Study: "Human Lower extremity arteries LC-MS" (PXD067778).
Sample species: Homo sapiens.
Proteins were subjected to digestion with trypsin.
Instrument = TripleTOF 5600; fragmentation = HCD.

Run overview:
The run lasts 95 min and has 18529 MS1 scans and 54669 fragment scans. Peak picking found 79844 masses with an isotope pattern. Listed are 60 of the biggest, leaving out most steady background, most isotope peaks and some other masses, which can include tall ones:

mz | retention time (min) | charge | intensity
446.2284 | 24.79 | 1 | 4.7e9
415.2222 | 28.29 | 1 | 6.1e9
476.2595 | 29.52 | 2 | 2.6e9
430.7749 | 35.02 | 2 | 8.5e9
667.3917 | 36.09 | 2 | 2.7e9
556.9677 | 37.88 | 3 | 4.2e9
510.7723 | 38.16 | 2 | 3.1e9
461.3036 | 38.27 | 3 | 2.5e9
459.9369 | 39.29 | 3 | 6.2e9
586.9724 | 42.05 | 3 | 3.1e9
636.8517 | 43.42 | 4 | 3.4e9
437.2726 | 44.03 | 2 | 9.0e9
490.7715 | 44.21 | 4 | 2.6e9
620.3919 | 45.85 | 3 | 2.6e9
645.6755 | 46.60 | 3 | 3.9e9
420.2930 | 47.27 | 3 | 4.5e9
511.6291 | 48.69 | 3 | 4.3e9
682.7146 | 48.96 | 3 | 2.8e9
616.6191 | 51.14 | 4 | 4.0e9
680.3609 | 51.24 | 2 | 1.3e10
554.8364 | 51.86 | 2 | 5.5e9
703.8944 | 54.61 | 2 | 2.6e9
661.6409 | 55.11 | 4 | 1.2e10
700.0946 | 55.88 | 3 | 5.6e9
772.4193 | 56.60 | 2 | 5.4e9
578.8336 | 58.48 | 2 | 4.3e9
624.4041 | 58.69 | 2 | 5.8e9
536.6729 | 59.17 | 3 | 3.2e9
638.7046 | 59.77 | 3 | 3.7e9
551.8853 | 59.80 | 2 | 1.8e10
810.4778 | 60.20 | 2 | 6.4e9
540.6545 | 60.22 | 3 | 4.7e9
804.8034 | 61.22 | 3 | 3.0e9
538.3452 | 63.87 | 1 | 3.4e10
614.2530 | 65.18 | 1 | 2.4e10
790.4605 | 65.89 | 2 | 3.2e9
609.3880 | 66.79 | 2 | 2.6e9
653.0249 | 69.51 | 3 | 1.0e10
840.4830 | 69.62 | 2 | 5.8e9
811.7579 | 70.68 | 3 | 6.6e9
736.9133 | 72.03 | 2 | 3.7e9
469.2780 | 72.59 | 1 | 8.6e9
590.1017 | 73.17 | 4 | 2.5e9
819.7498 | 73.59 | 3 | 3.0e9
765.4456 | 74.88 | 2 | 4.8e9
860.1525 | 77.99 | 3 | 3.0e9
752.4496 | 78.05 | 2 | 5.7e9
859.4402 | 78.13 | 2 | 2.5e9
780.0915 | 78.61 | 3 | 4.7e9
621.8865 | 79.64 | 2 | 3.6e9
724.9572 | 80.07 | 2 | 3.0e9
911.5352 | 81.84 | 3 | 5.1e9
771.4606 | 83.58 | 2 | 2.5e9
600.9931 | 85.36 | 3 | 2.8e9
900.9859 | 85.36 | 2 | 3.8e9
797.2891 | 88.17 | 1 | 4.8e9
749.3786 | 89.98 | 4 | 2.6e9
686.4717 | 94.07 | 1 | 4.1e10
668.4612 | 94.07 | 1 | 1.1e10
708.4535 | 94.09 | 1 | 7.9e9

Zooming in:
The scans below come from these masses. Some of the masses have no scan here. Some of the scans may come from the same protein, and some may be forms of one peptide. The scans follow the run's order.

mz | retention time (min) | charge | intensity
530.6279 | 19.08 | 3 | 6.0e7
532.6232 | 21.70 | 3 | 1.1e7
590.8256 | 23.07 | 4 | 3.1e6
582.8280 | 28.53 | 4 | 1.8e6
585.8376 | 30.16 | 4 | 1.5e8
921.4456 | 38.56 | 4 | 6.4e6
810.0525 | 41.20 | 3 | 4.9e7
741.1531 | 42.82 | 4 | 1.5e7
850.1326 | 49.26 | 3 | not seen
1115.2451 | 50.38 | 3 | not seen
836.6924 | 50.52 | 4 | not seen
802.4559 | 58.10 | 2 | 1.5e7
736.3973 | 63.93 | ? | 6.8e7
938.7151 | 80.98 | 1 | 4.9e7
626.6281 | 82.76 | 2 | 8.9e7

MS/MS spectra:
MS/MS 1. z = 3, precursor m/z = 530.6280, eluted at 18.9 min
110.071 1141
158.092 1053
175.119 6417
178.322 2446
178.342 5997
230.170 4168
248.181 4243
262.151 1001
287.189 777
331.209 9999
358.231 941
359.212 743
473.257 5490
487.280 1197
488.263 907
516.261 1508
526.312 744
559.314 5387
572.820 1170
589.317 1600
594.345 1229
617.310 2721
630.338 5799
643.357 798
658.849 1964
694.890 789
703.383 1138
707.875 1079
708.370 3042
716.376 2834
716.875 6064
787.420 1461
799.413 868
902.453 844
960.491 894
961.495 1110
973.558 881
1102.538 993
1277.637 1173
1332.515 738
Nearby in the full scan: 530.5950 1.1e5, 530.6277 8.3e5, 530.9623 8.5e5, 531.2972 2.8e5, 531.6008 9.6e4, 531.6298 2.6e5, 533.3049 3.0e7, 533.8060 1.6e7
Peak labels: 175.119 y1 +R; 331.209 y3 +GV; 973.558 y7; 487.280 y7^2+; 559.314 y9^2+ +GS; 287.189 b1 +[TMT6plex]-G; 358.231 b2 +A; 473.257 b3 +D; 617.310 b5 +GS; 572.820 b8^2+ +P[Oxidation]GK[TMT6plex]; 630.338 b9^2+ +D; 658.849 b10^2+ +G; 708.370 b11^2+ +V; 158.092 y1-NH3; 589.317 a5; 230.170 intact tag
Sequence: [TMT6plex]-GADGSP[Oxidation]GK[TMT6plex]DGVR (favoured)
From: Collagen alpha-1(I) chain (COL1A1, P02452), if the peptide is right

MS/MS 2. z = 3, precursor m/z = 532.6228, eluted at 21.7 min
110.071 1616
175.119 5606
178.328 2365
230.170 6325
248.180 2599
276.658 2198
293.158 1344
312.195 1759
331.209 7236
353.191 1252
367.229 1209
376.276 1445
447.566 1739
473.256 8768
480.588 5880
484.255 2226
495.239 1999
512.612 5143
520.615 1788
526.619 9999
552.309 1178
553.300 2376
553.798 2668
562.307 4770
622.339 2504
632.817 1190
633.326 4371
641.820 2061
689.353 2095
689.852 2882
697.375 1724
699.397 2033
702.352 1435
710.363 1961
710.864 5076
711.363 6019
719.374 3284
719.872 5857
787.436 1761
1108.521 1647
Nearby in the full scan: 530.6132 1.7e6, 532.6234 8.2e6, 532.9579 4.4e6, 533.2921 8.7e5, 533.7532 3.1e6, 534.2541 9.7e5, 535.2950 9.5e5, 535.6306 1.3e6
Peak labels: -
Sequence: unidentified

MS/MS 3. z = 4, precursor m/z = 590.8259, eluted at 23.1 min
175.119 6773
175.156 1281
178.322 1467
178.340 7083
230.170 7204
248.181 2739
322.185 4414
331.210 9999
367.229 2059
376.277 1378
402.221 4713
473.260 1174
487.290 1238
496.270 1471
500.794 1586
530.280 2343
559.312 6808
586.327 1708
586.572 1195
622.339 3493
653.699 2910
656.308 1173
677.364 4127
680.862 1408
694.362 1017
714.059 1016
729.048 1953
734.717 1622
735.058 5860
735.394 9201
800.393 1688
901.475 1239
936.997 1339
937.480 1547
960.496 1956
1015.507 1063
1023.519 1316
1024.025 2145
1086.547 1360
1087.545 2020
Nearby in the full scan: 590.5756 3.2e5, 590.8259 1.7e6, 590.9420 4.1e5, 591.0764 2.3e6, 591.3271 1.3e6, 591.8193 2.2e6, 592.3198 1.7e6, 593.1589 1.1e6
Peak labels: 175.119 y1 +R; 331.210 y3 +GV; 487.290 y7^2+; 559.312 y9^2+ +GS; 680.862 y12^2+ +GAD; 653.699 y16^3+; 402.221 b2 +[TMT6plex]-GD; 473.260 b3 +A; 530.280 b4 +G; 500.794 b6^2+ +P[Oxidation]K[TMT6plex]; 622.339 b9^2+ +GAD; 694.362 b11^2+ +GS; 677.364 b15^3+; 586.327 p-H2O^4+; 586.572 p-NH3^4+; 230.170 intact tag
Sequence: [TMT6plex]-GDAGP[Oxidation]K[TMT6plex]GADGSP[Oxidation]GK[TMT6plex]DGVR (uncertain)
From: Collagen alpha-1(I) chain (COL1A1, P02452), if the peptide is right

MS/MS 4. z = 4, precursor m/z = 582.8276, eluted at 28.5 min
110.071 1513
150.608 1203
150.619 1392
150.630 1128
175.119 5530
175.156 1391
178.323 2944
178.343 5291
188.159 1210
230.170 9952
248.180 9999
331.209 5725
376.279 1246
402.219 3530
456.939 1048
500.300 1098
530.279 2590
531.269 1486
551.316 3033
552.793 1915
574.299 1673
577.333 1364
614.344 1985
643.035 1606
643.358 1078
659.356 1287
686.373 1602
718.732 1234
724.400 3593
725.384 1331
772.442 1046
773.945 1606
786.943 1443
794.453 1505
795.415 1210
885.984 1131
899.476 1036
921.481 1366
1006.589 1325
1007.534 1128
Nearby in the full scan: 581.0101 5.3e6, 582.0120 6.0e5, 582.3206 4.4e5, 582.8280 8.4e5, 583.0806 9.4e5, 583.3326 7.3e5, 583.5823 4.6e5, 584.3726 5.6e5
Peak labels: 175.119 y1 +R; 331.209 y3 +GV; 551.316 y9^2+; 643.035 y16^3+; 402.219 b2 +[TMT6plex]-GD; 530.279 b4 +AG; 614.344 b9^2+; 686.373 b11^2+ +GS; 718.732 b17^3+; 230.170 intact tag
Sequence: [TMT6plex]-GDAGPK[TMT6plex]GADGSPGK[TMT6plex]DGVR (probable)
From: Collagen alpha-1(I) chain (COL1A1, P02452)

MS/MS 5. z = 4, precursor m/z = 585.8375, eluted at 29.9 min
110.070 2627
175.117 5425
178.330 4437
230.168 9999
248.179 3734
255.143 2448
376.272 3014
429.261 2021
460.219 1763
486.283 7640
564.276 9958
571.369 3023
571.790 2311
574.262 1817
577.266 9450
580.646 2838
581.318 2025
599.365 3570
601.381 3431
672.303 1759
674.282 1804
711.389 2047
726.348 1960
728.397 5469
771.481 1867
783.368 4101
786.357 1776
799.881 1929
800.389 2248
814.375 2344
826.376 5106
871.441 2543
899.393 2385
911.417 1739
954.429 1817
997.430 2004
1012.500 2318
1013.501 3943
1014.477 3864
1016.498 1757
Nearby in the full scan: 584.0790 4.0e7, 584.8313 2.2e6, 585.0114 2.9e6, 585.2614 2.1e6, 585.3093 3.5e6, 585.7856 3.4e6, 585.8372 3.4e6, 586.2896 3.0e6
Peak labels: 376.272 y1 +K[TMT6plex]; 601.381 y4 +AGP; 581.318 y13^3+; 429.261 b3 +[TMT6plex]-GAA; 486.283 b4 +G; 599.365 b5 +L; 580.646 b14^3+; 571.369 a5; 230.168 intact tag
Sequence: [TMT6plex]-GAAGLP[Oxidation]GP[Oxidation]K[TMT6plex]GDRGDAGPK[TMT6plex] (outside chance)
From: Collagen alpha-1(I) chain (COL1A1, P02452), if the peptide is right

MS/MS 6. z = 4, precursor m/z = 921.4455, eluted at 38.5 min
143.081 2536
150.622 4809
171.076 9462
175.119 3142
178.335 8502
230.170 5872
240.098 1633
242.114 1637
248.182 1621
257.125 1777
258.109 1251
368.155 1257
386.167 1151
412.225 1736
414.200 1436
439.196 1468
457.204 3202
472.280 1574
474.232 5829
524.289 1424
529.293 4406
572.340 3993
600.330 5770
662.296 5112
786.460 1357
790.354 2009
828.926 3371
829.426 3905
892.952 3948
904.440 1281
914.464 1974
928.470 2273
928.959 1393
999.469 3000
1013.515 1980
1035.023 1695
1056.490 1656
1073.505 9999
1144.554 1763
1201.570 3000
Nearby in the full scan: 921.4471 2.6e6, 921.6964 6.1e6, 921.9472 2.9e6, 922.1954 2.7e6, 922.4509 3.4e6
Peak labels: 175.119 y1 +R; 474.232 y4 +P[Oxidation]GE; 662.296 y6 +GM; 790.354 y7 +Q; 1073.505 y10 +P[Oxidation]GL; 1144.554 y11 +A; 1201.570 y12 +G; 472.280 b3 +[TMT6plex]-GAN; 529.293 b4 +G; 600.330 b5 +A; 999.469 b9; 1056.490 b10 +G; 828.926 b14^2+; 892.952 b16^2+ +AG; 928.470 b17^2+ +A; 1013.515 b19^2+ +P[Oxidation]G; 457.204 y4-NH3; 572.340 a5; 143.081 internal P[Oxidation]G-CO; 171.076 internal P[Oxidation]G; 240.098 internal P[Oxidation]GS-H2O; 242.114 internal GAP[Oxidation]; 257.125 internal QGA; 258.109 internal P[Oxidation]GS; 386.167 internal P[Oxidation]GSQ; 230.170 intact tag; 829.426 b14^2+ M+1
Sequence: [TMT6plex]-GANGAP[Oxidation]GNDGAK[TMT6plex]GDAGAP[Oxidation]GAP[Oxidation]GSQGAP[Oxidation]GLQGMP[Oxidation]GER (outside chance)
From: Collagen alpha-1(I) chain (COL1A1, P02452), if the peptide is right

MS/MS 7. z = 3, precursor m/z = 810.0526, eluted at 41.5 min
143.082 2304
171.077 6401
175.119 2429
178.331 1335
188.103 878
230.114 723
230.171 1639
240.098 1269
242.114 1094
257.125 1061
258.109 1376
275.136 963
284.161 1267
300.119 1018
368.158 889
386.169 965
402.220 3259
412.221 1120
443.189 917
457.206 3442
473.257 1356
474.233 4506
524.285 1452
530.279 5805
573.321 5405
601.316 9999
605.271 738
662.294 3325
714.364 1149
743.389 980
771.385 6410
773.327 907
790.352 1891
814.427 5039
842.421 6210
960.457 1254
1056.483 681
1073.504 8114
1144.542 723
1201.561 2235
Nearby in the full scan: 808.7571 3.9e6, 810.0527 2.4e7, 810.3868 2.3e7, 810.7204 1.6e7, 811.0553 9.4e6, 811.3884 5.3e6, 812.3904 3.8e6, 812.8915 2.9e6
Peak labels: 175.119 y1 +R; 474.233 y4 +P[Oxidation]GE; 605.271 y5 +M; 662.294 y6 +G; 790.352 y7 +Q; 960.457 y9 +GL; 1073.504 y10 +P[Oxidation]; 1144.542 y11 +A; 1201.561 y12 +G; 402.220 b2 +[TMT6plex]-GD; 473.257 b3 +A; 530.279 b4 +G; 601.316 b5 +A; 714.364 b6 +P[Oxidation]; 771.385 b7 +G; 842.421 b8 +A; 457.206 y4-NH3; 773.327 y7-NH3; 1056.483 y10-NH3; 573.321 a5; 743.389 a7; 814.427 a8; 143.082 internal P[Oxidation]G-CO; 171.077 internal P[Oxidation]G; 240.098 internal P[Oxidation]GS-H2O; 242.114 internal GAP[Oxidation]; 257.125 internal QGA; 258.109 internal P[Oxidation]GS; 284.161 internal P[Oxidation]GL; 300.119 internal P[Oxidation]GE; 386.169 internal P[Oxidation]GSQ; 412.221 internal P[Oxidation]GLQ; 443.189 internal P[Oxidation]GSQG; 230.171 intact tag
Sequence: [TMT6plex]-GDAGAP[Oxidation]GAP[Oxidation]GSQGAP[Oxidation]GLQGMP[Oxidation]GER (favoured)
From: Collagen alpha-1(I) chain (COL1A1, P02452), if the peptide is right

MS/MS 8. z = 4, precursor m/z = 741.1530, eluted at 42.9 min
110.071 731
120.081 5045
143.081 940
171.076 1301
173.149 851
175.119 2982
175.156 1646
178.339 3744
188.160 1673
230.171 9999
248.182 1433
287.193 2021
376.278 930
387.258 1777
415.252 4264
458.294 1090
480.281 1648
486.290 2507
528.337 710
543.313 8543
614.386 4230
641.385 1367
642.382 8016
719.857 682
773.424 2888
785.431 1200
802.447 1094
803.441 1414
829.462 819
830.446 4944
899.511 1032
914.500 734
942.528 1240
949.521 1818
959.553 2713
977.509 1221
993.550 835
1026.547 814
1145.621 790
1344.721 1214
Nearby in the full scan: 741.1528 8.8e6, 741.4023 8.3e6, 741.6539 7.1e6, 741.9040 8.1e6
Peak labels: 175.119 y1 +R; 959.553 y7; 480.281 y7^2+; 1145.621 y9 +GE; 1344.721 y12 +GAA; 287.193 b1 +[TMT6plex]-G; 415.252 b2 +Q; 486.290 b3 +A; 543.313 b4 +G; 642.382 b5 +V; 773.424 b6 +M; 830.446 b7 +G; 977.509 b8 +F; 942.528 y7-NH3; 899.511 y14-NH3^2+; 387.258 a2; 458.294 a3; 614.386 a5; 802.447 a7; 949.521 a8; 143.081 internal AA; 171.076 internal P[Oxidation]G; 528.337 internal GP[Oxidation]K[TMT6plex]; 641.385 internal P[Oxidation]GP[Oxidation]K[TMT6plex]; 120.081 Imm-F; 230.171 intact tag
Sequence: [TMT6plex]-GQAGVMGFP[Oxidation]GP[Oxidation]K[TMT6plex]GAAGEP[Oxidation]GK[TMT6plex]AGER (favoured)
From: Collagen alpha-1(I) chain (COL1A1, P02452), if the peptide is right

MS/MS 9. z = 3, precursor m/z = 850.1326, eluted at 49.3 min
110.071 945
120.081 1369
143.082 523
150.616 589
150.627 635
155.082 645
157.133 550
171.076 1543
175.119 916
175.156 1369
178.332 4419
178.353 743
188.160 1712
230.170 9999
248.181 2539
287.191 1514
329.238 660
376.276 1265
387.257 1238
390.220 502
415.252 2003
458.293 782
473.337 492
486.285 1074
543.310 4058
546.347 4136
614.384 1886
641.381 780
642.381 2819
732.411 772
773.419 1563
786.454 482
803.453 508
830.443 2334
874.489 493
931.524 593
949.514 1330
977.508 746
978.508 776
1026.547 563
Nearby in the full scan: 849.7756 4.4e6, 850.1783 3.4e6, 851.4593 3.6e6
Peak labels: 376.276 y1 +K[TMT6plex]; 546.347 y3 +P[Oxidation]G; 732.411 y5 +GE; 803.453 y6 +A; 874.489 y7 +A; 786.454 y12^2+; 287.191 b1 +[TMT6plex]-G; 415.252 b2 +Q; 486.285 b3 +A; 543.310 b4 +G; 642.381 b5 +V; 773.419 b6 +M; 830.443 b7 +G; 977.508 b8 +F; 387.257 a2; 458.293 a3; 614.384 a5; 949.514 a8; 143.082 internal AA; 171.076 internal P[Oxidation]G; 641.381 internal P[Oxidation]GP[Oxidation]K[TMT6plex]; 120.081 Imm-F; 230.170 intact tag; 978.508 b8 M+1
Sequence: [TMT6plex]-GQAGVMGFP[Oxidation]GP[Oxidation]K[TMT6plex]GAAGEP[Oxidation]GK[TMT6plex] (favoured)
From: Collagen alpha-1(I) chain (COL1A1, P02452), if the peptide is right

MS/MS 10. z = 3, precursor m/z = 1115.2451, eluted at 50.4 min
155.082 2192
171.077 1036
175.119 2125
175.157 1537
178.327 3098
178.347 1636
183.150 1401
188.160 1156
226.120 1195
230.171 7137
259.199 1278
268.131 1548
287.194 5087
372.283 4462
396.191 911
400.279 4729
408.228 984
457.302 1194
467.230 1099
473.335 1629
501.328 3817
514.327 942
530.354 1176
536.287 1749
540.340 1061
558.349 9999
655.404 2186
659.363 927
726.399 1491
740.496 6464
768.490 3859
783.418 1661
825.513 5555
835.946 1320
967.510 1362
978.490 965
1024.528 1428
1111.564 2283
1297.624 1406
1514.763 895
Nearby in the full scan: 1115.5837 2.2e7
Peak labels: 175.119 y1 +R; 726.399 y8; 783.418 y9 +G; 967.510 y11 +PS; 1024.528 y12 +G; 1111.564 y13 +S; 1297.624 y15 +GE; 287.194 b1 +[TMT6plex]-G; 400.279 b2 +L; 501.328 b3 +T; 558.349 b4 +G; 655.404 b5 +P; 768.490 b6 +I; 825.513 b7 +G; 540.340 b4-H2O; 259.199 a1; 372.283 a2; 473.335 a3; 530.354 a4; 740.496 a6; 155.082 internal GP; 171.077 internal GP[Oxidation]; 226.120 internal GPA; 268.131 internal P[Oxidation]GP; 396.191 internal P[Oxidation]GPAG; 467.230 internal P[Oxidation]GPAGA; 659.363 internal DK[TMT6plex]GE; 230.171 intact tag
Sequence: [TMT6plex]-GLTGPIGP[Oxidation]P[Oxidation]GPAGAP[Oxidation]GDK[TMT6plex]GESGPSGPAGPTGAR (outside chance) / [TMT6plex]-GLTGPIGPP[Oxidation]GP[Oxidation]AGAP[Oxidation]GDK[TMT6plex]GESGPSGPAGPTGAR (outside chance)
From: Collagen alpha-1(I) chain (COL1A1, P02452), if the peptide is right

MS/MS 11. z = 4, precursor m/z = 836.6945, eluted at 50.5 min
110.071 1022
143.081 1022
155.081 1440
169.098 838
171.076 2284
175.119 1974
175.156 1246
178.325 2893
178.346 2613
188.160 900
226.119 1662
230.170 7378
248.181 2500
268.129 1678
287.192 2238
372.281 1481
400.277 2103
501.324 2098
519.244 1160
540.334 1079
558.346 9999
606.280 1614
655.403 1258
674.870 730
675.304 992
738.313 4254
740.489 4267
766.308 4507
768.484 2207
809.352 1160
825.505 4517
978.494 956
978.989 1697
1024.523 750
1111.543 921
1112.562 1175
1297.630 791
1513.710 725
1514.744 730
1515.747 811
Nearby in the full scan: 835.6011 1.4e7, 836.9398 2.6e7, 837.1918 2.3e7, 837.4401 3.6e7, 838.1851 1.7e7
Peak labels: 175.119 y1 +R; 1024.523 y12; 1111.543 y13 +S; 287.192 b1 +[TMT6plex]-G; 400.277 b2 +L; 501.324 b3 +T; 558.346 b4 +G; 655.403 b5 +P; 768.484 b6 +I; 825.505 b7 +G; 540.334 b4-H2O; 372.281 a2; 740.489 a6; 226.119 internal GPA; 268.129 internal P[Oxidation]GP; 230.170 intact tag
Sequence: [TMT6plex]-GLTGPIGP[Oxidation]P[Oxidation]GPAGAP[Oxidation]GDK[TMT6plex]GESGPSGPAGPTGAR (outside chance) / [TMT6plex]-GLTGPIGPP[Oxidation]GP[Oxidation]AGAP[Oxidation]GDK[TMT6plex]GESGPSGPAGPTGAR (outside chance)
From: Collagen alpha-1(I) chain (COL1A1, P02452), if the peptide is right

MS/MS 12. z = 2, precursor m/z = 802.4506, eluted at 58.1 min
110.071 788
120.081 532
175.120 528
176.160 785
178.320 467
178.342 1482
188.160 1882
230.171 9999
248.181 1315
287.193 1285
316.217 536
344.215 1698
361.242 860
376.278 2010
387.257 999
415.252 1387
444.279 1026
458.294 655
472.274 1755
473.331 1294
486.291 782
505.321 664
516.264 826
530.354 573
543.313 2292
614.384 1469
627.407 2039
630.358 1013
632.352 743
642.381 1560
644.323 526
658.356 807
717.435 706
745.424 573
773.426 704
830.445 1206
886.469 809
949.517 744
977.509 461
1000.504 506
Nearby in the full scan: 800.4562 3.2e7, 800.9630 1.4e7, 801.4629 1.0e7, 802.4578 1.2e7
Peak labels: 376.278 y1 +K[TMT6plex]; 473.331 y2 +P; 530.354 y3 +G; 627.407 y4 +P; 287.193 b1 +[TMT6plex]-G; 415.252 b2 +Q; 486.291 b3 +A; 543.313 b4 +G; 642.381 b5 +V; 773.426 b6 +M; 830.445 b7 +G; 977.509 b8 +F; 387.257 a2; 458.294 a3; 614.384 a5; 745.424 a6; 949.517 a8; 120.081 Imm-F; 230.171 intact tag
Sequence: [TMT6plex]-GQAGVMGFPGPK[TMT6plex] (probable)
From: Collagen alpha-1(I) chain (COL1A1, P02452)

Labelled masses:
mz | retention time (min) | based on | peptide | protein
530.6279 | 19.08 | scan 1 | [TMT6plex]-GADGSP[Oxidation]GK[TMT6plex]DGVR (uncertain) | COL1A1, if the peptide is right
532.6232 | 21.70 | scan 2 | not assigned | -
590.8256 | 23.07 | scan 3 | [TMT6plex]-GDAGP[Oxidation]K[TMT6plex]GADGSP[Oxidation]GK[TMT6plex]DGVR (only a guess) | COL1A1, if the peptide is right
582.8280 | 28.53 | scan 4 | [TMT6plex]-GDAGPK[TMT6plex]GADGSPGK[TMT6plex]DGVR | COL1A1
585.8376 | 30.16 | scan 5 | [TMT6plex]-GAAGLP[Oxidation]GP[Oxidation]K[TMT6plex]GDRGDAGPK[TMT6plex] (only a guess) | COL1A1, if the peptide is right
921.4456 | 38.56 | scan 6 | [TMT6plex]-GANGAP[Oxidation]GNDGAK[TMT6plex]GDAGAP[Oxidation]GAP[Oxidation]GSQGAP[Oxidation]GLQGMP[Oxidation]GER (only a guess) | COL1A1, if the peptide is right
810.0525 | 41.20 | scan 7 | [TMT6plex]-GDAGAP[Oxidation]GAP[Oxidation]GSQGAP[Oxidation]GLQGMP[Oxidation]GER (uncertain) | COL1A1, if the peptide is right
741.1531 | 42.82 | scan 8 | [TMT6plex]-GQAGVMGFP[Oxidation]GP[Oxidation]K[TMT6plex]GAAGEP[Oxidation]GK[TMT6plex]AGER (uncertain) | COL1A1, if the peptide is right
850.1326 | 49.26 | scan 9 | [TMT6plex]-GQAGVMGFP[Oxidation]GP[Oxidation]K[TMT6plex]GAAGEP[Oxidation]GK[TMT6plex] (uncertain) | COL1A1, if the peptide is right
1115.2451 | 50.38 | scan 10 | [TMT6plex]-GLTGPIGP[Oxidation]P[Oxidation]GPAGAP[Oxidation]GDK[TMT6plex]GESGPSGPAGPTGAR (only a guess) | COL1A1, if the peptide is right
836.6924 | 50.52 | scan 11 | [TMT6plex]-GLTGPIGP[Oxidation]P[Oxidation]GPAGAP[Oxidation]GDK[TMT6plex]GESGPSGPAGPTGAR (only a guess) | COL1A1, if the peptide is right
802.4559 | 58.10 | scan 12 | [TMT6plex]-GQAGVMGFPGPK[TMT6plex] | COL1A1
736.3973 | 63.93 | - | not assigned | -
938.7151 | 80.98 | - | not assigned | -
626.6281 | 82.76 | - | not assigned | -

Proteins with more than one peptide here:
- Scans 4 and 12: 2 peptides of Collagen alpha-1(I) chain (COL1A1, P02452). These scans cover residues 575-586 and 746-763 of its 1464 residues. Scans 1, 3, 5, 6, 7, 8, 9, 10 and 11 may belong here too.